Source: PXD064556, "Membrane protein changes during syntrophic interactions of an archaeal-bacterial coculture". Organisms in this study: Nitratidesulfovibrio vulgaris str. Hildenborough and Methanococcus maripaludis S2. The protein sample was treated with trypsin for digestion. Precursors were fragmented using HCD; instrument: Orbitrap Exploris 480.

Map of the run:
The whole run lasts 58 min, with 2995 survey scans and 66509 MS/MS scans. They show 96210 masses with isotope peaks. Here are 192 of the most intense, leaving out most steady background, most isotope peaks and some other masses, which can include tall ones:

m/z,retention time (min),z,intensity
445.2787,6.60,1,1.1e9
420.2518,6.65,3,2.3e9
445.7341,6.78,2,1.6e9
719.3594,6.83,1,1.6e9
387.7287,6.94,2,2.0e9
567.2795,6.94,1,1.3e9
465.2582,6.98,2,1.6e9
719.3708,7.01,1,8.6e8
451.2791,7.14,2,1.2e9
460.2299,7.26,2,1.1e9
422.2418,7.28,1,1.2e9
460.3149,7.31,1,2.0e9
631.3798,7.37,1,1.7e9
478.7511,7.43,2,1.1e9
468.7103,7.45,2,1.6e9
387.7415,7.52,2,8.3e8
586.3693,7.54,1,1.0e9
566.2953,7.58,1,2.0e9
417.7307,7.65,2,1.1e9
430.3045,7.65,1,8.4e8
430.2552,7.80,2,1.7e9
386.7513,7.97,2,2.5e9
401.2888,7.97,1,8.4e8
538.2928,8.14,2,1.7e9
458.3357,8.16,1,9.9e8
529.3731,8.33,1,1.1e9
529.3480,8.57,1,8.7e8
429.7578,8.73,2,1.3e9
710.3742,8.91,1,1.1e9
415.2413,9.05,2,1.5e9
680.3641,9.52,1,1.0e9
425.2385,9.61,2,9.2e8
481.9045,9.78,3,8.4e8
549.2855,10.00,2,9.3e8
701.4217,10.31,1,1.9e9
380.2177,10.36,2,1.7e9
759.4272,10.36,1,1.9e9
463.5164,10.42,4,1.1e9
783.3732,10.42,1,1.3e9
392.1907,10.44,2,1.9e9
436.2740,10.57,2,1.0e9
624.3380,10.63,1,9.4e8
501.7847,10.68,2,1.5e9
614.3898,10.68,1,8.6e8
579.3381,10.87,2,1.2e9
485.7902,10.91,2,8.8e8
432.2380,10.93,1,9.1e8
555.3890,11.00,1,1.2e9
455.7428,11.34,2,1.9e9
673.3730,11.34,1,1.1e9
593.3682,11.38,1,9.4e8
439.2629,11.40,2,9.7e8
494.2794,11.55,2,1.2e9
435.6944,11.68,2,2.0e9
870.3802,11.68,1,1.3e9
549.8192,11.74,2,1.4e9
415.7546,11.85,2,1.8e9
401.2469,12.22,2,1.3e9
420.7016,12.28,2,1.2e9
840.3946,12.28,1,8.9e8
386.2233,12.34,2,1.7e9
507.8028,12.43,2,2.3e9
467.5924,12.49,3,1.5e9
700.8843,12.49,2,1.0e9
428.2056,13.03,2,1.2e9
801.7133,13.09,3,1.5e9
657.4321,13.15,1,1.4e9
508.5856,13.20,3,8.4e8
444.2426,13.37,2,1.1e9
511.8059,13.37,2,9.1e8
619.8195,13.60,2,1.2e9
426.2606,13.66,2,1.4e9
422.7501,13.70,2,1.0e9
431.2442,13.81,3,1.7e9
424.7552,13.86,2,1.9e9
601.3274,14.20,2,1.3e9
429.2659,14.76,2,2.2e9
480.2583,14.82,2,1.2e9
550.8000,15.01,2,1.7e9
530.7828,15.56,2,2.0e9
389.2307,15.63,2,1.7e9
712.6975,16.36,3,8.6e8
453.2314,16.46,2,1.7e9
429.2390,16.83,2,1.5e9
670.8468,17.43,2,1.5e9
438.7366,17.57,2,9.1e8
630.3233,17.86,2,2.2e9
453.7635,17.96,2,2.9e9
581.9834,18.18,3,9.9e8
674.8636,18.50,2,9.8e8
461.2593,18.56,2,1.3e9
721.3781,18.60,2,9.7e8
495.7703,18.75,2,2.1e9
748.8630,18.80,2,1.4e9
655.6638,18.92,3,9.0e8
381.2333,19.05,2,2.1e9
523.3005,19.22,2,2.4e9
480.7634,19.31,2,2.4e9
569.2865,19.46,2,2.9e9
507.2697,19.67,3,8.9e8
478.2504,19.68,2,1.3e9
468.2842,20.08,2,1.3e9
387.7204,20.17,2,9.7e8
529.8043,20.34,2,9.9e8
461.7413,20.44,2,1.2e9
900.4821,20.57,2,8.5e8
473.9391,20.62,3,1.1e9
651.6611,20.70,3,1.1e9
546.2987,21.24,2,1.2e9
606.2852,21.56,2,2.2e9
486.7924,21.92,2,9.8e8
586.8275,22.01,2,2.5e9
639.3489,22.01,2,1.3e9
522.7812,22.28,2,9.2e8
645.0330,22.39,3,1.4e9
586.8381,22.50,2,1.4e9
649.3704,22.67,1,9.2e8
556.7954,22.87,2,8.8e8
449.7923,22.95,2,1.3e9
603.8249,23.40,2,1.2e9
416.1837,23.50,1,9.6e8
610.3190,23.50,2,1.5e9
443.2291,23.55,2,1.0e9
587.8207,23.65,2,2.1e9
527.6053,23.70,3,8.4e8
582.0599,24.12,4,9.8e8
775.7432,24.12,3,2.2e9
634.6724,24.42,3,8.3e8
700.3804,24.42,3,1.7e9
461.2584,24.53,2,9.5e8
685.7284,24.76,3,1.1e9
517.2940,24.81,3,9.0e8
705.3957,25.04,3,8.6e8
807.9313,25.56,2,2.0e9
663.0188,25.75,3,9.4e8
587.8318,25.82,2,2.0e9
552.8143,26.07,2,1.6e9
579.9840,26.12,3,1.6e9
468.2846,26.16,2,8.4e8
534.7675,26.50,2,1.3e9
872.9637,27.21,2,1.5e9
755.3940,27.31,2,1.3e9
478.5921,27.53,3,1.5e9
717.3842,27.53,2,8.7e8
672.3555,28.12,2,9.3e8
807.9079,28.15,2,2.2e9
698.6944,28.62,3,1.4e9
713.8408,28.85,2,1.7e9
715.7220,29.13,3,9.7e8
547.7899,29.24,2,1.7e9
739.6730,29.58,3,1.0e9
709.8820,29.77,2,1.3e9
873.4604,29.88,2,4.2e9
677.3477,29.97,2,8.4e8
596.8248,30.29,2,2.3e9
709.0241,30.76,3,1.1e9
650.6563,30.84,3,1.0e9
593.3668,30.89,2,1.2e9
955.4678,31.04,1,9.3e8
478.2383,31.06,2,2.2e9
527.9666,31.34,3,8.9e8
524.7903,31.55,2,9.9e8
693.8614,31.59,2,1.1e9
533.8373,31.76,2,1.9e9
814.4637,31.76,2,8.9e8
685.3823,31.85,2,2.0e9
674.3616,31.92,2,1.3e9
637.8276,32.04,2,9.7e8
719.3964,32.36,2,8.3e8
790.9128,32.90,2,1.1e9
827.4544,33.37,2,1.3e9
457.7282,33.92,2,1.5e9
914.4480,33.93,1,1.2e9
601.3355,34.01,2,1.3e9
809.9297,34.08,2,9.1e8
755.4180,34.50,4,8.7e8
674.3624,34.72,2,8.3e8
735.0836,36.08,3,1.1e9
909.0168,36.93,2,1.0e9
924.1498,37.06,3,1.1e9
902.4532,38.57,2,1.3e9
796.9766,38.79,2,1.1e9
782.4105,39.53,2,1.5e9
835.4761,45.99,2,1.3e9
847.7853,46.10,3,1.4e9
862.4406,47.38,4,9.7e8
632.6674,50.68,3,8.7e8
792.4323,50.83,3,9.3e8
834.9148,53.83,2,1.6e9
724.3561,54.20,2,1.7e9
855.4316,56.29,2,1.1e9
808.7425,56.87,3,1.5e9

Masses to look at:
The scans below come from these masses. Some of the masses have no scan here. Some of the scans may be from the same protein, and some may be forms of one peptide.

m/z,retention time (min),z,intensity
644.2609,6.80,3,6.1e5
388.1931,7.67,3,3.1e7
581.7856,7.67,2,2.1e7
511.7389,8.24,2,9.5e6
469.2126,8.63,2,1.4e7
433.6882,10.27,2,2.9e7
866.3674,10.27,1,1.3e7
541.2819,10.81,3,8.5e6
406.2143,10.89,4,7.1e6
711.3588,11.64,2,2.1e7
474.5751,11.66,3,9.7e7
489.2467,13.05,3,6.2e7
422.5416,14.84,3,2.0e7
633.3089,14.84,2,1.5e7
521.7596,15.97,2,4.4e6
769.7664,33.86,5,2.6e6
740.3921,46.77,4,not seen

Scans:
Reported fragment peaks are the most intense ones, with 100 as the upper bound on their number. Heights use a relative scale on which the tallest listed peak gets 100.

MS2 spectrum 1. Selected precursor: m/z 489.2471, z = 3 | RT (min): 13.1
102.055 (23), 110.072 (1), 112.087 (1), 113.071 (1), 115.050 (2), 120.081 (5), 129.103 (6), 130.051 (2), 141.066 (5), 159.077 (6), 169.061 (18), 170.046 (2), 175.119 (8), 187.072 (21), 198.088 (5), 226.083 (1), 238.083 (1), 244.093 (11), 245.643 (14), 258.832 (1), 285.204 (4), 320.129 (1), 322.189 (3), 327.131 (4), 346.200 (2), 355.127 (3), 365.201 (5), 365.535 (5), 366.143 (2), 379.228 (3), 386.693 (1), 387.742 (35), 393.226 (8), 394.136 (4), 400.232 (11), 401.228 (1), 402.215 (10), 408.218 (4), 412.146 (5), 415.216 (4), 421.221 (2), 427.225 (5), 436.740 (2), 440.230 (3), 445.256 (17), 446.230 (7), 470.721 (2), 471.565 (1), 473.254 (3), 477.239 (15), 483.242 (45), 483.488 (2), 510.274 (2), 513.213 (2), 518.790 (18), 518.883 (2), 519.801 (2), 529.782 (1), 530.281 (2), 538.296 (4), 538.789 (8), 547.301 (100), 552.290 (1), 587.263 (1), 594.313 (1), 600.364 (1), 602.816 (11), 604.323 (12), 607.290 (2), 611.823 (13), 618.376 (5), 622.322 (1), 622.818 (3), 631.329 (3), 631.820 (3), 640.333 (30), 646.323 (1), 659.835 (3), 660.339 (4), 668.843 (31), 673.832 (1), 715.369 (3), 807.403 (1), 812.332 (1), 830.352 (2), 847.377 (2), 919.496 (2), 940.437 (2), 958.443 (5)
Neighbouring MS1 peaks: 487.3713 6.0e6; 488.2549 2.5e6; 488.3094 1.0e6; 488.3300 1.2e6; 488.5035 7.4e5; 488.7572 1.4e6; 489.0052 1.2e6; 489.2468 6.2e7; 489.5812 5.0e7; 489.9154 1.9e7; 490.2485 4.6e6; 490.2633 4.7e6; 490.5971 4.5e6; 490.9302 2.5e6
Identified fragments: [(102.055, "a1"), (112.087, "imm. R-NH3"), (115.050, "int. GG"), (120.081, "imm. F"), (159.077, "a2"), (169.061, "b2-H2O"), (175.119, "y1"), (187.072, "b2"), (226.083, "b3-H2O"), (244.093, "b3"), (245.643, "y4(2+)"), (285.204, "int. RK"), (322.189, "y2"), (355.127, "b4-H2O"), (379.228, "y6-NH3(2+)"), (387.742, "y6(2+)"), (393.226, "y3"), (400.232, "int. DRK"), (408.218, "y10(3+)"), (412.146, "b5-H2O"), (427.225, "y11(3+)"), (436.740, "y7-NH3(2+)"), (445.256, "y7(2+)"), (446.230, "y12(3+)"), (473.254, "y4-NH3"), (483.242, "prec-H2O(3+)"), (510.274, "y8-NH3(2+)"), (518.790, "y8(2+)"), (538.296, "y9-H2O(2+)"), (538.789, "y9-NH3(2+)"), (547.301, "y9(2+)"), (602.816, "y10-H2O(2+)"), (611.823, "y10(2+)"), (618.376, "y5"), (631.329, "y11-H2O(2+)"), (631.820, "y11-NH3(2+)"), (640.333, "y11(2+)"), (659.835, "y12-H2O(2+)"), (660.339, "y12-H2O(2+) isotope"), (668.843, "y12(2+)"), (830.352, "b8-H2O"), (958.443, "b9-H2O")]
Candidates:
1. EGGEGFDRKPAFR	almost certain, 99%
From: Conserved domain protein (DVU_0907, Q72DM2, Nitratidesulfovibrio vulgaris)

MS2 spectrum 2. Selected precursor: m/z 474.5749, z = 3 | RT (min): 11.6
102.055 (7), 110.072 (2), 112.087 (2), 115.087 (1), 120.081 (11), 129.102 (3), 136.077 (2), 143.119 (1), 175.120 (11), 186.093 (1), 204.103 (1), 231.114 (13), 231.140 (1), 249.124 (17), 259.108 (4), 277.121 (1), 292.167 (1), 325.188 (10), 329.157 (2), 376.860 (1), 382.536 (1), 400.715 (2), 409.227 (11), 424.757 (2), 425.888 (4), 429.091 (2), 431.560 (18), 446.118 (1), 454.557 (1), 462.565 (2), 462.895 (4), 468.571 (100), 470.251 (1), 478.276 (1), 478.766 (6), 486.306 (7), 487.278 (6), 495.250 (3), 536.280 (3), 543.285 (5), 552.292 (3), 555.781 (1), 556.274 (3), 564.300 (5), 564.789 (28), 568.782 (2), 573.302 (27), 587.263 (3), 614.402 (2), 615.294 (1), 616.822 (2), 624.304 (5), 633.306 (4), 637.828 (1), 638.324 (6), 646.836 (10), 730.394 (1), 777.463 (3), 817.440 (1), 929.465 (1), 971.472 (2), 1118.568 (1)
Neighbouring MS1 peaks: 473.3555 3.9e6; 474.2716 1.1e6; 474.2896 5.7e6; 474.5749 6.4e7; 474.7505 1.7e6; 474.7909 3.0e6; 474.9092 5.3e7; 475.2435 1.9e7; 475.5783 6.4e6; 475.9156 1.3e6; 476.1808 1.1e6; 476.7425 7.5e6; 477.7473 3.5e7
Identified fragments: [(102.055, "a1"), (112.087, "imm. R-NH3"), (120.081, "imm. F"), (175.120, "y1"), (249.124, "a2"), (259.108, "b2-H2O"), (277.121, "b2"), (329.157, "int. GDR"), (382.536, "y10(3+)"), (400.715, "y7-NH3(2+)"), (409.227, "y7(2+)"), (431.560, "y11(3+)"), (468.571, "prec-H2O(3+)"), (478.766, "y8-NH3(2+)"), (487.278, "y8(2+)"), (536.280, "y9-NH3(2+)"), (564.300, "y10-H2O(2+)"), (564.789, "y10-NH3(2+)"), (573.302, "y10(2+)"), (587.263, "b5-H2O"), (615.294, "b11-H2O(2+)"), (624.304, "b11(2+)"), (637.828, "y11-H2O(2+)"), (638.324, "y11-NH3(2+)"), (646.836, "y11(2+)"), (817.440, "y7")]
Candidates:
1. EFGDRPQGGFRR	highly likely, 90%
From: Conserved domain protein (DVU_0907, Q72DM2, Nitratidesulfovibrio vulgaris)

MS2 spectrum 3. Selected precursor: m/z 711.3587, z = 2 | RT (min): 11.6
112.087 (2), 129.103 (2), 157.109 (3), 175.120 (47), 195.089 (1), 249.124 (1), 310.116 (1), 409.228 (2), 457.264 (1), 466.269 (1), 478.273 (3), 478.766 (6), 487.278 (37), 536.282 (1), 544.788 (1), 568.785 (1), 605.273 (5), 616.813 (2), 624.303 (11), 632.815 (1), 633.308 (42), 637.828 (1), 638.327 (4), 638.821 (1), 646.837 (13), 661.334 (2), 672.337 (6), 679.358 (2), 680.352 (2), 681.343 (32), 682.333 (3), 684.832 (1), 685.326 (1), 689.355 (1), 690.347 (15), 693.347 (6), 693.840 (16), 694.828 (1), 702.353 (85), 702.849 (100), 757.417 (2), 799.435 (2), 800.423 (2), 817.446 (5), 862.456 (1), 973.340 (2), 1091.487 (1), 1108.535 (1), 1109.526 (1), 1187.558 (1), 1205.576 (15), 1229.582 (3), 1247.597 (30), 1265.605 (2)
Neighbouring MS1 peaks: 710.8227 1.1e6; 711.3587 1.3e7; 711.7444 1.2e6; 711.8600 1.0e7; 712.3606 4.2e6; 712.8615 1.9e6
The same neutral mass as scan 2, at another charge and at about the same time. Shared peaks include scan 2's b11(2+), y1, y7, y7(2+), y8(2+) and y11(2+).
Identified fragments: [(112.087, "imm. R-NH3"), (157.109, "y1-H2O"), (175.120, "y1"), (249.124, "a2"), (409.228, "y7(2+)"), (478.766, "y8-NH3(2+)"), (487.278, "y8(2+)"), (536.282, "y9-NH3(2+)"), (544.788, "y9(2+)"), (605.273, "b5"), (624.303, "b11(2+)"), (637.828, "y11-H2O(2+)"), (638.327, "y11-NH3(2+)"), (646.837, "y11(2+)"), (702.353, "prec-H2O(2+)"), (702.849, "prec-NH3(2+)"), (800.423, "y7-NH3"), (817.446, "y7"), (1091.487, "b10"), (1229.582, "b11-H2O"), (1247.597, "b11")]
Candidates:
1. EFGDRPQGGFRR	almost certain, 99%
From: Conserved domain protein (DVU_0907, Q72DM2, Nitratidesulfovibrio vulgaris)

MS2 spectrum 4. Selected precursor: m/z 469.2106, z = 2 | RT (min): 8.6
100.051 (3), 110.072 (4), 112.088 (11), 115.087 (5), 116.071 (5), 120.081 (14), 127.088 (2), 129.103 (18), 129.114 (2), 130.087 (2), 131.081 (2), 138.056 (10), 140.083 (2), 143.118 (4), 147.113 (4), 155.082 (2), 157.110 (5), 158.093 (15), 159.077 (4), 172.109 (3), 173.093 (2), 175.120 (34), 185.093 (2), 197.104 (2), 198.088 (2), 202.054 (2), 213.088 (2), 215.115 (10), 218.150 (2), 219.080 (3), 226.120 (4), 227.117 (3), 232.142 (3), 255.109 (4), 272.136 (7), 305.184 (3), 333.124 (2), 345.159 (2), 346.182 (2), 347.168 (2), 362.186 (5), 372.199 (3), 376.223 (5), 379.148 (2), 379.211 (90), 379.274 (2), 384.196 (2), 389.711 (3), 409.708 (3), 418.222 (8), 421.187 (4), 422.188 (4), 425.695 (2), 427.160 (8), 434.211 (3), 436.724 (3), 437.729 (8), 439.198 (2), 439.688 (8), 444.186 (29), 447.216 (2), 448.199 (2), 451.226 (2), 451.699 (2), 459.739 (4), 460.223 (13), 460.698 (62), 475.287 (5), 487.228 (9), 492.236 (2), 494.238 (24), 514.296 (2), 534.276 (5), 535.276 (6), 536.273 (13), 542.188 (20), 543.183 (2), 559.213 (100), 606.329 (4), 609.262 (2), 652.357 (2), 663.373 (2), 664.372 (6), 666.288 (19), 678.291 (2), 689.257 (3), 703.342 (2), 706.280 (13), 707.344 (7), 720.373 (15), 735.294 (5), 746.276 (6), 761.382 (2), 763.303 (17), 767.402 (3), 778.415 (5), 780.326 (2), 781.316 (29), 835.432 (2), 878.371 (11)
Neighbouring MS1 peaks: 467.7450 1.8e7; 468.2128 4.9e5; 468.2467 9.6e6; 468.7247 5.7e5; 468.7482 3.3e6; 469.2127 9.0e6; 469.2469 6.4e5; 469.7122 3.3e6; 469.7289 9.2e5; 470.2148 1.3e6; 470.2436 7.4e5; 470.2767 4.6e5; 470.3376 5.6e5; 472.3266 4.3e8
Identified fragments: [(112.088, "imm. R-NH3"), (120.081, "imm. F"), (129.114, "a1"), (157.110, "y1-H2O"), (158.093, "y1-NH3"), (175.120, "y1"), (215.115, "y2-NH3"), (232.142, "y2"), (255.109, "b2-NH3"), (272.136, "b2"), (362.186, "y3-NH3"), (379.211, "y3"), (427.160, "b4-NH3"), (444.186, "b4"), (460.698, "prec-NH3(2+)"), (494.238, "y4"), (542.188, "b5-NH3"), (559.213, "b5"), (609.262, "y5"), (666.288, "y6"), (678.291, "a6"), (689.257, "b6-NH3"), (706.280, "b6"), (746.276, "b7-NH3"), (763.303, "b7"), (781.316, "y7")]
Candidates:
1. RDGDDFGR	almost certain, 99%
From: Conserved domain protein (DVU_0907, Q72DM2, Nitratidesulfovibrio vulgaris)
Probably co-isolated: AM[Oxidation]NMVASAK [z=2] - y1 147.113, y2 218.150, b2 219.080, y3 305.184, b3 333.124, y4 376.223, y5 475.287, y6 606.329, y7 720.373

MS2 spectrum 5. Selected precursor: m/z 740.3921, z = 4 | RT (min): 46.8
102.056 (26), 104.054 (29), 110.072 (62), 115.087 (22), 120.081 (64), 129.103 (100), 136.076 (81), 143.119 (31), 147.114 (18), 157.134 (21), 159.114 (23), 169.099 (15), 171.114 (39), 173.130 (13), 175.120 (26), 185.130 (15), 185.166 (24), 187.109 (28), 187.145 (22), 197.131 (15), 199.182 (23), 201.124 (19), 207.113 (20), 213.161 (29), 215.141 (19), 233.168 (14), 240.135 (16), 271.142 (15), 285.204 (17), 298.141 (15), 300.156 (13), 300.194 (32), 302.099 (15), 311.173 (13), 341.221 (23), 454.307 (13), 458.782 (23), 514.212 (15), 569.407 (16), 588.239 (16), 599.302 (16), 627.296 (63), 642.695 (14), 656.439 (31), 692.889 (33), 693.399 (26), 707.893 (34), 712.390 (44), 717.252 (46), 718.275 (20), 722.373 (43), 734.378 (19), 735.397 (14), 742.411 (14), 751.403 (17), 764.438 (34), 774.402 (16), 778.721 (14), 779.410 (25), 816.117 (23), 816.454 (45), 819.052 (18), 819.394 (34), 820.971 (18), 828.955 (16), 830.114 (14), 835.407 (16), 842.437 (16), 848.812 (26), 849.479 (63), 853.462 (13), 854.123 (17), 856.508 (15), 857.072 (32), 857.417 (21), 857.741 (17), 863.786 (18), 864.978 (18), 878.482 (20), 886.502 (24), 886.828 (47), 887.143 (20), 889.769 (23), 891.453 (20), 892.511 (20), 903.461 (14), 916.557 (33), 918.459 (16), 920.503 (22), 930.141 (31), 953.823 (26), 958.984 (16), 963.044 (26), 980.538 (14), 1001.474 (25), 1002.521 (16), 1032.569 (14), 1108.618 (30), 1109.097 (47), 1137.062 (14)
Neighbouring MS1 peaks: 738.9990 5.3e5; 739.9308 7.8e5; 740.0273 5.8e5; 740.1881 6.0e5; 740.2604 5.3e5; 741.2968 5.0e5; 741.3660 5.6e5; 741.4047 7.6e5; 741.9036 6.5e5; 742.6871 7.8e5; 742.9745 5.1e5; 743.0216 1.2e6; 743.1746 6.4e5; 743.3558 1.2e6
Identified fragments: no assignments
Candidates: not identified

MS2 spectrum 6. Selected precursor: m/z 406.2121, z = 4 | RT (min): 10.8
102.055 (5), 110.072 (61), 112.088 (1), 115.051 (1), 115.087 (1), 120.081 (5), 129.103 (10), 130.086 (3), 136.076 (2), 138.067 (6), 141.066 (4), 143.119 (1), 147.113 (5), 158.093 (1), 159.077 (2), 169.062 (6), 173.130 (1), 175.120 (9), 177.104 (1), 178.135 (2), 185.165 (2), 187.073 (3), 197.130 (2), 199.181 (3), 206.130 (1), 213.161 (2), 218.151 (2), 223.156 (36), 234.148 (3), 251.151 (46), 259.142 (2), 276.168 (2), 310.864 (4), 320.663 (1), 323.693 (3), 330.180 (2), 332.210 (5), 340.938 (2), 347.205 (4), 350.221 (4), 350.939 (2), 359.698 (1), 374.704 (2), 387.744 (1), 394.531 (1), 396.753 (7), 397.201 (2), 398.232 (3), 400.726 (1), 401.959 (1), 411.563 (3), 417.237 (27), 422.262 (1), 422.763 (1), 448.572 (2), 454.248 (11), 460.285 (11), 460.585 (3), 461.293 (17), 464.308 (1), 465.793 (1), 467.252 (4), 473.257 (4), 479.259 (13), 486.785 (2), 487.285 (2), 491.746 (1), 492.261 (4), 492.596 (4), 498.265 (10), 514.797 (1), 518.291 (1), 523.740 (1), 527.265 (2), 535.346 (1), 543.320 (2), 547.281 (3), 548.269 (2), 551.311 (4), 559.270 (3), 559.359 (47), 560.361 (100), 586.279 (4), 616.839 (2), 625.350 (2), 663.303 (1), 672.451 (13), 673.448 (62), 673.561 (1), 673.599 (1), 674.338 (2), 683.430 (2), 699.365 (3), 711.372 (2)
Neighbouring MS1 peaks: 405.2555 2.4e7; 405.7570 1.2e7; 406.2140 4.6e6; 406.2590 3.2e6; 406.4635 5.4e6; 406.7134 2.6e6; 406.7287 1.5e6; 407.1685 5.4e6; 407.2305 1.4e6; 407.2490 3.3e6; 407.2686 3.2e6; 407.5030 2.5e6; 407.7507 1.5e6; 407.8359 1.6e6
Compared with scan 1, this peptide measures about 156.10 Da heavier. Recurring here: scan 1's b2 and y1. Shifted by that mass, divided by the ion's charge: scan 1's y4(2+) to 323.693 (y5(2+) here), y6(2+) to 465.793 (y7(2+) here), y9(2+) to 625.350 (y10(2+) here), y11(3+) to 479.259 (y12(3+) here), y12(3+) to 498.265 (y13(3+) here).
Identified fragments: [(102.055, "a1"), (112.088, "imm. R-NH3"), (120.081, "imm. F"), (158.093, "y1-NH3"), (159.077, "a2"), (169.062, "b2-H2O"), (175.120, "y1"), (187.073, "b2"), (310.864, "y7(3+)"), (323.693, "y5(2+)"), (359.698, "y12(4+)"), (387.744, "y6(2+)"), (398.232, "y9(3+)"), (401.959, "prec-NH3(4+)"), (417.237, "y10(3+)"), (465.793, "y7(2+)"), (479.259, "y12(3+)"), (498.265, "y13(3+)"), (514.797, "y8-NH3(2+)"), (616.839, "y10-NH3(2+)"), (625.350, "y10(2+)")]
Candidates:
1. EGGEGFDRKPAFRR	highly likely, 90%
From: Conserved domain protein (DVU_0907, Q72DM2, Nitratidesulfovibrio vulgaris)

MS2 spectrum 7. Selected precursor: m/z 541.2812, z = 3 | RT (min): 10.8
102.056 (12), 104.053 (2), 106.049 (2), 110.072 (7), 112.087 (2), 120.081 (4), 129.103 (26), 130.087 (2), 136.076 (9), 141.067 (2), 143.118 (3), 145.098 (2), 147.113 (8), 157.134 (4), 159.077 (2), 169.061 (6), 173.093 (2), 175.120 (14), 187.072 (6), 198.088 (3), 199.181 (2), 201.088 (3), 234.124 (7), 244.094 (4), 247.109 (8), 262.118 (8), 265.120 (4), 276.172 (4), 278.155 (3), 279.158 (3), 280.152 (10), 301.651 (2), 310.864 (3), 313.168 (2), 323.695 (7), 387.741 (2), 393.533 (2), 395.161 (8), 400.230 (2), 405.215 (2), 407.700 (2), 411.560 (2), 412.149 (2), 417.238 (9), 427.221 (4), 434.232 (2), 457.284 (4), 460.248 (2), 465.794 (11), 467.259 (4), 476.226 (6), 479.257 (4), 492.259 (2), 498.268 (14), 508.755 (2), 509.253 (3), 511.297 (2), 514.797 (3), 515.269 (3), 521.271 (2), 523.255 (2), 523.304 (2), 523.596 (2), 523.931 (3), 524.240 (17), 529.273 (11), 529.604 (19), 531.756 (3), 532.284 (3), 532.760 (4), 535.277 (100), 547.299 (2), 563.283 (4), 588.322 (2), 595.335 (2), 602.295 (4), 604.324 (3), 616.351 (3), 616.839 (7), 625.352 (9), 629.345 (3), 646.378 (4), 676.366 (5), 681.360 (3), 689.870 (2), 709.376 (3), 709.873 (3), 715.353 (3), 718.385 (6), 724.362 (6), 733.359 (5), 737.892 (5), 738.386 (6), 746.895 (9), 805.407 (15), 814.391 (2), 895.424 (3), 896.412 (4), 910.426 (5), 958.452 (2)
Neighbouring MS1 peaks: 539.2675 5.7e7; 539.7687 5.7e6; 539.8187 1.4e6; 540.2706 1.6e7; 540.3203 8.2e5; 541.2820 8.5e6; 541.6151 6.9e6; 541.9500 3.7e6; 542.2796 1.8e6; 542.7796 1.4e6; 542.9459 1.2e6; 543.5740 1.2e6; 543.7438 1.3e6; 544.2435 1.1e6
Same neutral mass as scan 6, at another charge and at about the same time. Shared peaks include scan 6's b2, y1, y5(2+), y6(2+), y7(2+), y10(2+), y12(3+) and y13(3+).
Identified fragments: [(102.056, "a1"), (112.087, "imm. R-NH3"), (120.081, "imm. F"), (159.077, "a2"), (169.061, "b2-H2O"), (175.120, "y1"), (187.072, "b2"), (244.094, "b3"), (323.695, "y5(2+)"), (387.741, "y6(2+)"), (400.230, "int. DRK"), (412.149, "b5-H2O"), (457.284, "y7-NH3(2+)"), (460.248, "y11(3+)"), (465.794, "y7(2+)"), (476.226, "int. GFDR"), (479.257, "y12(3+)"), (498.268, "y13(3+)"), (514.797, "y8-NH3(2+)"), (523.304, "y8(2+)"), (535.277, "prec-H2O(3+)"), (547.299, "int. FDRK"), (588.322, "y9-NH3(2+)"), (616.351, "y10-H2O(2+)"), (616.839, "y10-NH3(2+)"), (625.352, "y10(2+)"), (646.378, "y5"), (681.360, "y11-NH3(2+)"), (689.870, "y11(2+)"), (709.376, "y12-H2O(2+)"), (709.873, "y12-NH3(2+)"), (715.353, "b13-H2O(2+)"), (718.385, "y12(2+)"), (724.362, "b13(2+)"), (737.892, "y13-H2O(2+)"), (738.386, "y13-NH3(2+)"), (746.895, "y13(2+)"), (958.452, "b9-H2O")]
Candidates:
1. EGGEGFDRKPAFRR	almost certain, 99%
From: Conserved domain protein (DVU_0907, Q72DM2, Nitratidesulfovibrio vulgaris)

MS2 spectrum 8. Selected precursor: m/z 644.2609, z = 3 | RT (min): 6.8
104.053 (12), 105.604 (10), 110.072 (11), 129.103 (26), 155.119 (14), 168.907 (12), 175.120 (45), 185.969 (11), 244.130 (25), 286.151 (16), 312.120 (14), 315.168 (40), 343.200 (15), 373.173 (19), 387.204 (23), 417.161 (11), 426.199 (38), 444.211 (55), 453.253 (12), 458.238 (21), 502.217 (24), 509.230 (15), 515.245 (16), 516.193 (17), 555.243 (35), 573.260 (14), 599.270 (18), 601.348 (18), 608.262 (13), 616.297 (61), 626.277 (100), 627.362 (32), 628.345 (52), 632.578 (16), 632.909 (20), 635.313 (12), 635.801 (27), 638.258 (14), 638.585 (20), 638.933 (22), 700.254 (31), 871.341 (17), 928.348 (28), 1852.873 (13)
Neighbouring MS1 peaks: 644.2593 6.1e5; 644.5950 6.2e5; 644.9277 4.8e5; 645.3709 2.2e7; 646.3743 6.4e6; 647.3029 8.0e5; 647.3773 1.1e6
Identified fragments: [(104.053, "imm. M"), (110.072, "imm. H"), (502.217, "b9(2+)"), (638.258, "prec-H2O(3+)"), (638.585, "prec-NH3(3+)"), (700.254, "y7"), (928.348, "y10")]
Candidates:
1. MKRDDEGGNGGNGEGHADD	about even, 60%
From: Conserved domain protein (DVU_0907, Q72DM2, Nitratidesulfovibrio vulgaris), if the peptide is right

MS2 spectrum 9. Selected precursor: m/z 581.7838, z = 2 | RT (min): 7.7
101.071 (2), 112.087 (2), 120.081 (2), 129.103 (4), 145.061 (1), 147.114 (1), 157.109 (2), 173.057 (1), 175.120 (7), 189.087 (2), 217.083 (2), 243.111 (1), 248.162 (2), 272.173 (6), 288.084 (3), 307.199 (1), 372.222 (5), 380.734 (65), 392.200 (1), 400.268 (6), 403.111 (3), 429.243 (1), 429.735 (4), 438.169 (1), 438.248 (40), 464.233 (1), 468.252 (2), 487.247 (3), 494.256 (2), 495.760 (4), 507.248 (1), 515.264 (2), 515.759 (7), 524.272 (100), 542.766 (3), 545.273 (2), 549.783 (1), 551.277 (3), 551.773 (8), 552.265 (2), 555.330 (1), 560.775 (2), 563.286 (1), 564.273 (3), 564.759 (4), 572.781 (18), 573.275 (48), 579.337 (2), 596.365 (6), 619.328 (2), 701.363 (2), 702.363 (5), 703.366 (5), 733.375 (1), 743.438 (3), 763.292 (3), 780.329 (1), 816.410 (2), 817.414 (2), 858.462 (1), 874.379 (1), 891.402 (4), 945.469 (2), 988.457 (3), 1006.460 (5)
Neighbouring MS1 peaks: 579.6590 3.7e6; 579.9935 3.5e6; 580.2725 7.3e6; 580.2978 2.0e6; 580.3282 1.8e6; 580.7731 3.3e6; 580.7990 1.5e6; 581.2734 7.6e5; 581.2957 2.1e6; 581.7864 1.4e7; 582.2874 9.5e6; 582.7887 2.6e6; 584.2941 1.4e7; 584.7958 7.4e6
Identified fragments: [(112.087, "imm. R-NH3"), (120.081, "imm. F"), (145.061, "a2"), (157.109, "y1-H2O"), (173.057, "b2"), (175.120, "y1"), (272.173, "y2"), (288.084, "b3"), (307.199, "y5(2+)"), (372.222, "y6-NH3(2+)"), (380.734, "y6(2+)"), (400.268, "y3"), (403.111, "b4"), (429.243, "y7-H2O(2+)"), (429.735, "y7-NH3(2+)"), (438.248, "y7(2+)"), (487.247, "y8-NH3(2+)"), (495.760, "y8(2+)"), (515.264, "y9-H2O(2+)"), (515.759, "y9-NH3(2+)"), (524.272, "y9(2+)"), (572.781, "prec-H2O(2+)"), (573.275, "prec-NH3(2+)"), (596.365, "y5-NH3"), (743.438, "y6-NH3"), (858.462, "y7-NH3"), (874.379, "b8-NH3"), (891.402, "b8"), (988.457, "b9")]
Candidates:
1. DGDDFGRKPR	highly likely, 90%
From: Conserved domain protein (DVU_0907, Q72DM2, Nitratidesulfovibrio vulgaris)

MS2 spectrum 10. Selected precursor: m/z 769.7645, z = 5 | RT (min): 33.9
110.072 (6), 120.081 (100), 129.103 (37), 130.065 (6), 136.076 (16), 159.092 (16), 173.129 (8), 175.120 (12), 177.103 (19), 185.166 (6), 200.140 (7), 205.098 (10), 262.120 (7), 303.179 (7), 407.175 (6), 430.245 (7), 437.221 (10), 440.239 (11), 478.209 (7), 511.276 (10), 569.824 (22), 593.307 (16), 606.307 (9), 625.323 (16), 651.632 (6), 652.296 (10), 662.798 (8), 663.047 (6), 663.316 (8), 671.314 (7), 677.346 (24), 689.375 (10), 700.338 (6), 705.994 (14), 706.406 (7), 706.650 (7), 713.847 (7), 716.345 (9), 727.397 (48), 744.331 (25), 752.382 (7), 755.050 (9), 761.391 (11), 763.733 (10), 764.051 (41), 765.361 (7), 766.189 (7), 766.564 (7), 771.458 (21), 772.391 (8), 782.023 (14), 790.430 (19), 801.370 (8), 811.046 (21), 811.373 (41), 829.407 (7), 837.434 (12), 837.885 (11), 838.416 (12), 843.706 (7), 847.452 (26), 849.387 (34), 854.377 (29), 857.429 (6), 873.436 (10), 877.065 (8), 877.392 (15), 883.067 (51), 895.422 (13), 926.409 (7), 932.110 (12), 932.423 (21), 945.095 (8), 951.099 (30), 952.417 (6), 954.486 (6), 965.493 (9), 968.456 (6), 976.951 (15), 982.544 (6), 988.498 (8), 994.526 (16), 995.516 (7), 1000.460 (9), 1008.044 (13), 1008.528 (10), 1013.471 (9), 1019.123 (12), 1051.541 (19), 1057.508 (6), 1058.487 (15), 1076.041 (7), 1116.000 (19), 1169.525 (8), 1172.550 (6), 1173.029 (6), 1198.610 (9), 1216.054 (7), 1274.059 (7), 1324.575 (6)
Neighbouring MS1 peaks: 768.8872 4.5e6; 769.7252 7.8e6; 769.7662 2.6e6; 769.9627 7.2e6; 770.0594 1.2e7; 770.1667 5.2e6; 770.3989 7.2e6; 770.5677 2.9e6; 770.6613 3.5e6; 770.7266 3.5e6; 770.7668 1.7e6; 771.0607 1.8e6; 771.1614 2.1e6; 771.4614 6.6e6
Identified fragments: [(110.072, "imm. H"), (120.081, "imm. F"), (136.076, "imm. Y"), (159.092, "imm. W"), (175.120, "y1"), (177.103, "int. GF-CO"), (200.140, "b2"), (205.098, "int. GF"), (262.120, "int. FN"), (303.179, "y2"), (407.175, "int. GYW"), (437.221, "y7(2+)"), (440.239, "y3"), (478.209, "int. GYWA"), (511.276, "y4"), (606.307, "b5"), (625.323, "y5"), (651.632, "y18(3+)"), (652.296, "y13(2+)"), (677.346, "b6"), (705.994, "y19(3+)"), (716.345, "y14(2+)"), (744.331, "y20(3+)"), (772.391, "y6"), (782.023, "y21(3+)"), (790.430, "b7"), (811.046, "y22(3+)"), (811.373, "y22(3+) isotope"), (847.452, "b8"), (849.387, "y23(3+)"), (873.436, "y7"), (883.067, "y24(3+)"), (895.422, "y17(2+)"), (951.099, "y26(3+)"), (976.951, "y18(2+)"), (994.526, "b9"), (1019.123, "y28(3+)"), (1051.541, "b10"), (1058.487, "y19(2+)"), (1116.000, "y20(2+)"), (1172.550, "y21(2+)"), (1198.610, "b11"), (1216.054, "y22(2+)")]
Candidates:
1. AKGYWALGFGFTDSLDYYDKDKGGSGGDTFNAHQR	almost certain, 99%
From: Outer membrane porin (DVU_0797, Q72DY2, Nitratidesulfovibrio vulgaris)

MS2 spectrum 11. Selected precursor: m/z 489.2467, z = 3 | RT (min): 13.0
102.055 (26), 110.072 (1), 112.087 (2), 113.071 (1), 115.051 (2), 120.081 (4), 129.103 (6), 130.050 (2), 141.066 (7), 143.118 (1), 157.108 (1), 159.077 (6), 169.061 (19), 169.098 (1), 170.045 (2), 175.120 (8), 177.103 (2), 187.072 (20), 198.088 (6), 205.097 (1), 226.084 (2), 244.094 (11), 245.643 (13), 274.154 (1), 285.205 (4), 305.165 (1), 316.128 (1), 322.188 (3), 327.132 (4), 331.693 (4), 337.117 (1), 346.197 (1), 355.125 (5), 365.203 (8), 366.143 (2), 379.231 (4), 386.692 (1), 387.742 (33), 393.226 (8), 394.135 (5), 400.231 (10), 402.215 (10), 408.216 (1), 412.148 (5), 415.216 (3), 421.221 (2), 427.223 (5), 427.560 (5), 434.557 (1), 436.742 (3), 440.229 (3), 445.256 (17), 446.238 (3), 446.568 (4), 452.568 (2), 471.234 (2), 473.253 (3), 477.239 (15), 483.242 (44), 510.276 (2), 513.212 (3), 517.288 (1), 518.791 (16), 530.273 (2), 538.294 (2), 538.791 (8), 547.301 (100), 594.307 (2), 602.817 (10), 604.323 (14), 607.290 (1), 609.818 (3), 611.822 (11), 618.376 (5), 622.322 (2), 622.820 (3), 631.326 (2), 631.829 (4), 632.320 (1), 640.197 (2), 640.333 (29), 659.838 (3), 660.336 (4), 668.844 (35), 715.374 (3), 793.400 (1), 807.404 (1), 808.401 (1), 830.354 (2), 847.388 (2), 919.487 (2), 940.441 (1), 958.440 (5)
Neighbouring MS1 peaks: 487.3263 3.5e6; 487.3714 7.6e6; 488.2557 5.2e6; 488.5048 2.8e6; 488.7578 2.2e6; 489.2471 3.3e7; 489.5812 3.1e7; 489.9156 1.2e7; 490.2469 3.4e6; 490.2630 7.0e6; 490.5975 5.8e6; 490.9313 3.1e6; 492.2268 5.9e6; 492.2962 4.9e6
Same precursor as scan 1 and at about the same time. Recurring here: that scan's y7(2+), y8(2+), y9(2+), y10(2+), y10(3+), y11(2+), y11(3+) and y12(2+).
Identified fragments: [(102.055, "a1"), (112.087, "imm. R-NH3"), (115.051, "int. GG"), (120.081, "imm. F"), (157.108, "y1-H2O"), (159.077, "a2"), (169.061, "b2-H2O"), (169.098, "int. PA"), (175.120, "y1"), (177.103, "int. GF-CO"), (187.072, "b2"), (205.097, "int. GF"), (226.084, "b3-H2O"), (244.094, "b3"), (245.643, "y4(2+)"), (285.205, "int. RK"), (305.165, "y2-NH3"), (322.188, "y2"), (355.125, "b4-H2O"), (379.231, "y6-NH3(2+)"), (387.742, "y6(2+)"), (393.226, "y3"), (400.231, "int. DRK"), (408.216, "y10(3+)"), (412.148, "b5-H2O"), (427.223, "y11(3+)"), (427.560, "y11(3+) isotope"), (436.742, "y7-NH3(2+)"), (445.256, "y7(2+)"), (473.253, "y4-NH3"), (483.242, "prec-H2O(3+)"), (510.276, "y8-NH3(2+)"), (518.791, "y8(2+)"), (538.294, "y9-H2O(2+)"), (538.791, "y9-NH3(2+)"), (547.301, "y9(2+)"), (602.817, "y10-H2O(2+)"), (611.822, "y10(2+)"), (618.376, "y5"), (631.326, "y11-H2O(2+)"), (640.333, "y11(2+)"), (659.838, "y12-H2O(2+)"), (660.336, "y12-NH3(2+)"), (668.844, "y12(2+)"), (830.354, "b8-H2O"), (958.440, "b9-H2O")]
Candidates:
1. EGGEGFDRKPAFR	almost certain, 99%
From: Conserved domain protein (DVU_0907, Q72DM2, Nitratidesulfovibrio vulgaris)

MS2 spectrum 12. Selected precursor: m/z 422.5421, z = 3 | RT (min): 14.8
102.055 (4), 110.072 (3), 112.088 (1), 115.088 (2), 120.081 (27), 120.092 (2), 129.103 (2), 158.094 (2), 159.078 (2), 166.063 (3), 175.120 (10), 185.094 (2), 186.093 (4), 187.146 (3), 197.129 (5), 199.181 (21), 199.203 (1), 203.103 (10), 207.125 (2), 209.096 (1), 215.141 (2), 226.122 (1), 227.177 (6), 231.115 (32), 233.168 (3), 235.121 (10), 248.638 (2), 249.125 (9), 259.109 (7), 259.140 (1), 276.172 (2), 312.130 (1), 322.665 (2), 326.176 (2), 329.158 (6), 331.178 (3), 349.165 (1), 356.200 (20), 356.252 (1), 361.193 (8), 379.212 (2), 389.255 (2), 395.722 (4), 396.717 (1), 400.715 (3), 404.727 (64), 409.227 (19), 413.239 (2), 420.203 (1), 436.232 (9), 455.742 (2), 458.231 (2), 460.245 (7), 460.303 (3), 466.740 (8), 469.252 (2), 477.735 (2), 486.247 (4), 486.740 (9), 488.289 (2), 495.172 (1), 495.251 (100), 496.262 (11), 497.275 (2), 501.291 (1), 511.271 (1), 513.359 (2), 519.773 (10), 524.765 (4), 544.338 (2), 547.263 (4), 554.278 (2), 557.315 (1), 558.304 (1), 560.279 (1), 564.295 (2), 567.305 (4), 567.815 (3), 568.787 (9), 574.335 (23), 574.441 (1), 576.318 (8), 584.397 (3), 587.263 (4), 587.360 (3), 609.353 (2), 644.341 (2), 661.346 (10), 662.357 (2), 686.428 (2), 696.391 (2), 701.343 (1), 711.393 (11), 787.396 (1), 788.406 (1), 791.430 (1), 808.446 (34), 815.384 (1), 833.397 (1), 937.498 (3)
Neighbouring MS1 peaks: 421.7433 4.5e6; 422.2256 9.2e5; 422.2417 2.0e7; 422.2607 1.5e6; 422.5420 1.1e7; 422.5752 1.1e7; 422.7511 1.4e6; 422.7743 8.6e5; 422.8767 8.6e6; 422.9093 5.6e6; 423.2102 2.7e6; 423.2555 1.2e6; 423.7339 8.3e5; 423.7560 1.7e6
Relative to scan 3, this peptide measures about 156.10 Da lighter. Recurring here: scan 3's y1. Shifted by that mass, divided by the ion's charge: scan 3's y7 to 661.346 (y6 here), y7(2+) to 331.178 (y6(2+) here), y8(2+) to 409.227 (y7(2+) here), y9(2+) to 466.740 (y8(2+) here), y11(2+) to 568.787 (y10(2+) here).
Identified fragments: [(102.055, "a1"), (112.088, "imm. R-NH3"), (120.081, "imm. F"), (158.094, "y1-NH3"), (175.120, "y1"), (249.125, "a2"), (259.109, "b2-H2O"), (322.665, "y6-NH3(2+)"), (329.158, "int. GDR"), (331.178, "y6(2+)"), (379.212, "y3"), (400.715, "y7-NH3(2+)"), (409.227, "y7(2+)"), (436.232, "y4"), (458.231, "y8-NH3(2+)"), (466.740, "y8(2+)"), (486.247, "y9-H2O(2+)"), (486.740, "y9-NH3(2+)"), (495.251, "y9(2+)"), (547.263, "y5-NH3"), (560.279, "y10-NH3(2+)"), (564.295, "y5"), (568.787, "y10(2+)"), (587.263, "b5-H2O"), (661.346, "y6")]
Candidates:
1. EFGDRPQGGFR	almost certain, 99%
From: Conserved domain protein (DVU_0907, Q72DM2, Nitratidesulfovibrio vulgaris)
Probably co-isolated: ILTEPHNALTR [z=3] - b2 227.177, y3 389.255, y5 574.335, y6 711.393, y7 808.446

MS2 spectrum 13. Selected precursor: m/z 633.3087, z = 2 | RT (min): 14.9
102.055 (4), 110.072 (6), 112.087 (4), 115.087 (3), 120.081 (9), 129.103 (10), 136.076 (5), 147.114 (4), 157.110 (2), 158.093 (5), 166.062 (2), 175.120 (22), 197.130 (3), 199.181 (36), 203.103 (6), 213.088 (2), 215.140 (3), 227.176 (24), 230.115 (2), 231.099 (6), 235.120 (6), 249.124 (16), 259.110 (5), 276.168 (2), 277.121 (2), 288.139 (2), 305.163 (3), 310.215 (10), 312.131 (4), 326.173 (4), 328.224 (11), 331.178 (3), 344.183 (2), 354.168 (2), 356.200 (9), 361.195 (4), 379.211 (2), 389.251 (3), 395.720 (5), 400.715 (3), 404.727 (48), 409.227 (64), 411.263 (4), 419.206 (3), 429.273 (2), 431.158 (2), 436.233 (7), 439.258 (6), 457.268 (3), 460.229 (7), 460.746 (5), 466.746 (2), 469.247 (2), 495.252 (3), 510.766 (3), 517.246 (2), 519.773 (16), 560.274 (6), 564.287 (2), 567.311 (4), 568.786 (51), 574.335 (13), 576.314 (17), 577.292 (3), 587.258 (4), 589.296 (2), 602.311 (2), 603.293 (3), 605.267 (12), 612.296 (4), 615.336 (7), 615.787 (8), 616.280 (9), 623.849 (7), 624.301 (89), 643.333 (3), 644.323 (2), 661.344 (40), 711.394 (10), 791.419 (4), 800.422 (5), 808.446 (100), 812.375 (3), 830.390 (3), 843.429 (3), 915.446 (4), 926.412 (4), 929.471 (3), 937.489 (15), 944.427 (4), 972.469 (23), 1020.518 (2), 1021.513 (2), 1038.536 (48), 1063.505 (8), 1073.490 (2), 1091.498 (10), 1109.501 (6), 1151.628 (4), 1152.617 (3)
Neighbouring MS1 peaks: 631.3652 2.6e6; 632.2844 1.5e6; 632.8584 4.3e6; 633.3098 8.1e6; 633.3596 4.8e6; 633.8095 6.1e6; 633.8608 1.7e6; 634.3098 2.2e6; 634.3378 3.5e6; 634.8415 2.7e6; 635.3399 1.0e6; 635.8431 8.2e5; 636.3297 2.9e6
The same neutral mass as scan 12, at another charge and at about the same time. Recurring here: scan 12's y4, y5, y6, y6(2+), y7(2+), y8(2+), y9(2+) and y10(2+).
Identified fragments: [(102.055, "a1"), (112.087, "imm. R-NH3"), (120.081, "imm. F"), (157.110, "y1-H2O"), (158.093, "y1-NH3"), (175.120, "y1"), (249.124, "a2"), (259.110, "b2-H2O"), (277.121, "b2"), (305.163, "y2-NH3"), (331.178, "y6(2+)"), (379.211, "y3"), (400.715, "y7-NH3(2+)"), (409.227, "y7(2+)"), (419.206, "y4-NH3"), (431.158, "b4-H2O"), (436.233, "y4"), (466.746, "y8(2+)"), (495.252, "y9(2+)"), (560.274, "y10-NH3(2+)"), (564.287, "y5"), (568.786, "y10(2+)"), (587.258, "b5-H2O"), (605.267, "b5"), (624.301, "prec-H2O(2+)"), (644.323, "y6-NH3"), (661.344, "y6"), (800.422, "y7-NH3"), (812.375, "b7-H2O"), (830.390, "b7"), (915.446, "y8-NH3"), (926.412, "b9-H2O"), (944.427, "b9"), (972.469, "y9-NH3"), (1063.505, "a10"), (1073.490, "b10-H2O"), (1091.498, "b10")]
Candidates:
1. EFGDRPQGGFR	almost certain, 99%
From: Conserved domain protein (DVU_0907, Q72DM2, Nitratidesulfovibrio vulgaris)
Probably co-isolated: ILTEPHNALTR [z=2] - b2 227.176, y2 276.168, b3 328.224, y3 389.251, b4 457.268, y5 574.335, y6 711.394, y7 808.446, y8 937.489, y9 1038.536, y10 1151.628

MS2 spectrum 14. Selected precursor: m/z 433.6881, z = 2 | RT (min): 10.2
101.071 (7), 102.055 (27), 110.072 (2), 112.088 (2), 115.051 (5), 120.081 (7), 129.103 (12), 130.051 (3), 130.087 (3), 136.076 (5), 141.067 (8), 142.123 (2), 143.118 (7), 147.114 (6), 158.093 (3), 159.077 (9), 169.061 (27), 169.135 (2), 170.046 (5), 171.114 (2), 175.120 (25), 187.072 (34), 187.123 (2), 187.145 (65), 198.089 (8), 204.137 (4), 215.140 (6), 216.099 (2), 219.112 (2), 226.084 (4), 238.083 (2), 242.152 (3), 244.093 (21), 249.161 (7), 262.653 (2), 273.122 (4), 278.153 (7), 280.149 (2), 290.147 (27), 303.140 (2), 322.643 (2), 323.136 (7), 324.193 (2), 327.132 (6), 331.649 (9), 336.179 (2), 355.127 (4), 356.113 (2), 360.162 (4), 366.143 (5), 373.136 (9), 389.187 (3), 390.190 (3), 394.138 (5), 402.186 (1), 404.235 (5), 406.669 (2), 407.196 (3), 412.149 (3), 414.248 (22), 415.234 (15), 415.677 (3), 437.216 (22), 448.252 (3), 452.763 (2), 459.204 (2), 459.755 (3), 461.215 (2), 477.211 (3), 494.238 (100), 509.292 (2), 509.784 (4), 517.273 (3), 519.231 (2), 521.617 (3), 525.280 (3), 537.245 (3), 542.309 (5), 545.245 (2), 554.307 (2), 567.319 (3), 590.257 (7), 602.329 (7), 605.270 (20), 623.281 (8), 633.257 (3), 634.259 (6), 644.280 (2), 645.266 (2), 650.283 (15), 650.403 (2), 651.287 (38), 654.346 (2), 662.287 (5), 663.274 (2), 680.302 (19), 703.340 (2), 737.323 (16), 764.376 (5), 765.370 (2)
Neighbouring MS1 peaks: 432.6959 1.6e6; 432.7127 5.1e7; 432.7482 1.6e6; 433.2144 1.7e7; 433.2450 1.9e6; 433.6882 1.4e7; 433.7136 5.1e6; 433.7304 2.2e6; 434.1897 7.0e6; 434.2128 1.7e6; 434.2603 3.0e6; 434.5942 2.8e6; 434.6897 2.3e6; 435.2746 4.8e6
Against scan 11, this peptide measures about 599.36 Da lighter. Recurring here: scan 11's b2, b3 and y1.
Identified fragments: [(102.055, "a1"), (112.088, "imm. R-NH3"), (115.051, "int. GG"), (120.081, "imm. F"), (158.093, "y1-NH3"), (159.077, "a2"), (169.061, "b2-H2O"), (175.120, "y1"), (187.072, "b2"), (216.099, "a3"), (226.084, "b3-H2O"), (244.093, "b3"), (273.122, "y2-NH3"), (290.147, "y2"), (303.140, "y5-H2O(2+)"), (331.649, "y6-H2O(2+)"), (355.127, "b4-H2O"), (360.162, "y7-H2O(2+)"), (373.136, "b4"), (412.149, "b5-H2O"), (437.216, "y3"), (477.211, "y4-NH3"), (494.238, "y4"), (605.270, "y5-H2O"), (623.281, "y5"), (662.287, "y6-H2O"), (663.274, "y6-NH3"), (680.302, "y6"), (737.323, "y7")]
Candidates:
1. EGGEGFDR	almost certain, 99%
From: Conserved domain protein (DVU_0907, Q72DM2, Nitratidesulfovibrio vulgaris)

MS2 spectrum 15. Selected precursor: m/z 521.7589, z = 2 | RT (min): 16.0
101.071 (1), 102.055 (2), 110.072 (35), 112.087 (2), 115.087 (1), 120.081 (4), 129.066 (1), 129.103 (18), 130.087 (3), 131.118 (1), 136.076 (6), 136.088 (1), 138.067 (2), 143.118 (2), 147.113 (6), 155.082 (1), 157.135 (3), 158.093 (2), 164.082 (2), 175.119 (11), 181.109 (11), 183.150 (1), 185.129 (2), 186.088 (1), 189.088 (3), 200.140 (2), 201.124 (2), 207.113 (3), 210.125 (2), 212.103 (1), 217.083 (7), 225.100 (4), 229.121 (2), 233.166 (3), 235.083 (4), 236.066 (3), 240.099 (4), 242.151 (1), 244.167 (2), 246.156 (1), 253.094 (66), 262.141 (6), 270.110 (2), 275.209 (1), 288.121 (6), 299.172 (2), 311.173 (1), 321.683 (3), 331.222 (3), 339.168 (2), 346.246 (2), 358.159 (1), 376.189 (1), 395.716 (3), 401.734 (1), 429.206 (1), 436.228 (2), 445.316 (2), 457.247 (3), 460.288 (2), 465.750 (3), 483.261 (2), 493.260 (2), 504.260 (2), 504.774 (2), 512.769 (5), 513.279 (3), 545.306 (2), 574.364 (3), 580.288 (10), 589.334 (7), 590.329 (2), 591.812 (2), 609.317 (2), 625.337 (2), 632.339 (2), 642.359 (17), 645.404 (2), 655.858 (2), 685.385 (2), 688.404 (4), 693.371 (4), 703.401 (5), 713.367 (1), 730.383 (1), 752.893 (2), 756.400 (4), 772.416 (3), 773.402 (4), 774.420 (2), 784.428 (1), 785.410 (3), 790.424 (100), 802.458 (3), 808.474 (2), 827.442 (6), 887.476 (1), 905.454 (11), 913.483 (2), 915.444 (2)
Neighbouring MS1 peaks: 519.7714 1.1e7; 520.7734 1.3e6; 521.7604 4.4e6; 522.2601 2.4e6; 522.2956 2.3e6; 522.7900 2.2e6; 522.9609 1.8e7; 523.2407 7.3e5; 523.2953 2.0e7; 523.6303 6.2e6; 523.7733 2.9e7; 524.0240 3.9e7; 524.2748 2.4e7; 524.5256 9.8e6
Identified fragments: [(110.072, "imm. H"), (112.087, "imm. R-NH3"), (120.081, "imm. F"), (158.093, "y1-NH3"), (175.119, "y1"), (225.100, "a2"), (235.083, "b2-H2O"), (253.094, "b2"), (395.716, "y8(2+)"), (436.228, "y4"), (580.288, "y6"), (693.371, "y7"), (772.416, "y8-H2O"), (773.402, "y8-NH3"), (790.424, "y8"), (905.454, "y9")]
Candidates:
1. HDPLGSGFGR	almost certain, 99%
From: Conserved domain protein (DVU_0907, Q72DM2, Nitratidesulfovibrio vulgaris)

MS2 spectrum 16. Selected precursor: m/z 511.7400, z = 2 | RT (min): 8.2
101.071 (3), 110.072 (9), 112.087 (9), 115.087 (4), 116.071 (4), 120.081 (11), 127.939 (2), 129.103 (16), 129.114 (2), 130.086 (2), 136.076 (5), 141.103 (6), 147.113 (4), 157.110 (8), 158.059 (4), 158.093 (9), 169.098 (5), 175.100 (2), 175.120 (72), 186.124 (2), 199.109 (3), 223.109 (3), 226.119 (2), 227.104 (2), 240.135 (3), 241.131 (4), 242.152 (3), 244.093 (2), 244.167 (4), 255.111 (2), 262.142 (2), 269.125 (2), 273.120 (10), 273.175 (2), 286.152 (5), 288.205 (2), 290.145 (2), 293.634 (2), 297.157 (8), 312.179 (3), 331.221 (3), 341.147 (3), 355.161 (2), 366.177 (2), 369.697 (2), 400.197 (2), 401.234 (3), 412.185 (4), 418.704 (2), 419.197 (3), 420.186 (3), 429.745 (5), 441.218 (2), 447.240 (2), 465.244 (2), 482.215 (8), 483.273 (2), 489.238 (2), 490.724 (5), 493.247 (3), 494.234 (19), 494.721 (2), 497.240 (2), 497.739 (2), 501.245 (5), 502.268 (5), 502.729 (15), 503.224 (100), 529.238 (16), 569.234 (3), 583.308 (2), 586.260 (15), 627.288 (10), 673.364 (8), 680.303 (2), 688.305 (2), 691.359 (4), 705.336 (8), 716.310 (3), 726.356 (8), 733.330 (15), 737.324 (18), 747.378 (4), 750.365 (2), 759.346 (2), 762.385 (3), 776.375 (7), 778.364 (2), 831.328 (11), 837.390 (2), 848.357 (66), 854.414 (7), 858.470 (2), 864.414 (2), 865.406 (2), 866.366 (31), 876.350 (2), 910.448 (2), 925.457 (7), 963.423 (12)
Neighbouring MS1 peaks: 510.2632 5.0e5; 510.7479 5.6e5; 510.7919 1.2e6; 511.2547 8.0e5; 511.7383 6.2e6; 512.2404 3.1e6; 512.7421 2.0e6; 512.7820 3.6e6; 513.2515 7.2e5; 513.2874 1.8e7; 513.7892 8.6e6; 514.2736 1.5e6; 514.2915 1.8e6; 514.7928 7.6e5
Compared with scan 14, this peptide measures about 156.10 Da heavier. Recurring here: that scan's y1, y2, y4, y6 and y7. Shifted by that mass: that scan's b3 to 400.197 (b4 here), b4 to 529.238 (b5 here).
Identified fragments: [(112.087, "imm. R-NH3"), (120.081, "imm. F"), (129.114, "a1"), (157.110, "y1-H2O"), (158.093, "y1-NH3"), (175.120, "y1"), (244.093, "int. EGG"), (269.125, "b2-NH3"), (273.120, "y2-NH3"), (286.152, "b2"), (290.145, "y2"), (293.634, "b6(2+)"), (400.197, "b4"), (420.186, "y3-NH3"), (494.234, "y4"), (501.245, "a5"), (502.729, "prec-H2O(2+)"), (503.224, "prec-NH3(2+)"), (529.238, "b5"), (569.234, "b6-NH3"), (586.260, "b6"), (680.303, "y6"), (705.336, "a7"), (733.330, "b7"), (737.324, "y7"), (831.328, "b8-NH3"), (848.357, "b8"), (866.366, "y8")]
Candidates:
1. REGGEGFDR	almost certain, 99%
From: Conserved domain protein (DVU_0907, Q72DM2, Nitratidesulfovibrio vulgaris)

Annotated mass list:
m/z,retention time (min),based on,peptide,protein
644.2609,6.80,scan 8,MKRDDEGGNGGNGEGHADD (uncertain),"Conserved domain protein (Q72DM2), if the peptide is right"
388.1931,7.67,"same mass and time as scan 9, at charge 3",DGDDFGRKPR,Conserved domain protein (Q72DM2)
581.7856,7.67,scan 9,DGDDFGRKPR,Conserved domain protein (Q72DM2)
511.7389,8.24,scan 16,REGGEGFDR,Conserved domain protein (Q72DM2)
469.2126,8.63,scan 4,RDGDDFGR,Conserved domain protein (Q72DM2)
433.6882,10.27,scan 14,EGGEGFDR,Conserved domain protein (Q72DM2)
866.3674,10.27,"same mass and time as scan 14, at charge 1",EGGEGFDR,Conserved domain protein (Q72DM2)
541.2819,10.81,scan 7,EGGEGFDRKPAFRR,Conserved domain protein (Q72DM2)
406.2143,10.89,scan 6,EGGEGFDRKPAFRR,Conserved domain protein (Q72DM2)
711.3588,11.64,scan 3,EFGDRPQGGFRR,Conserved domain protein (Q72DM2)
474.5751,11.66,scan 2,EFGDRPQGGFRR,Conserved domain protein (Q72DM2)
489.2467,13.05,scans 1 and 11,EGGEGFDRKPAFR,Conserved domain protein (Q72DM2)
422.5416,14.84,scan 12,EFGDRPQGGFR,Conserved domain protein (Q72DM2)
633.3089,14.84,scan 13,EFGDRPQGGFR,Conserved domain protein (Q72DM2)
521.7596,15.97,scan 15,HDPLGSGFGR,Conserved domain protein (Q72DM2)
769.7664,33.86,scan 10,AKGYWALGFGFTDSLDYYDKDKGGSGGDTFNAHQR,Outer membrane porin (Q72DY2)
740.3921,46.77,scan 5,unlabelled,-

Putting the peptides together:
- Scans 1, 2, 3, 4, 6, 7, 9, 11, 12, 13, 14, 15 and 16: 9 peptides of Conserved domain protein (DVU_0907, Q72DM2, Nitratidesulfovibrio vulgaris). These scans cover residues 465-501 and 887-896 of its 979 residues. Scan 8 may belong here too.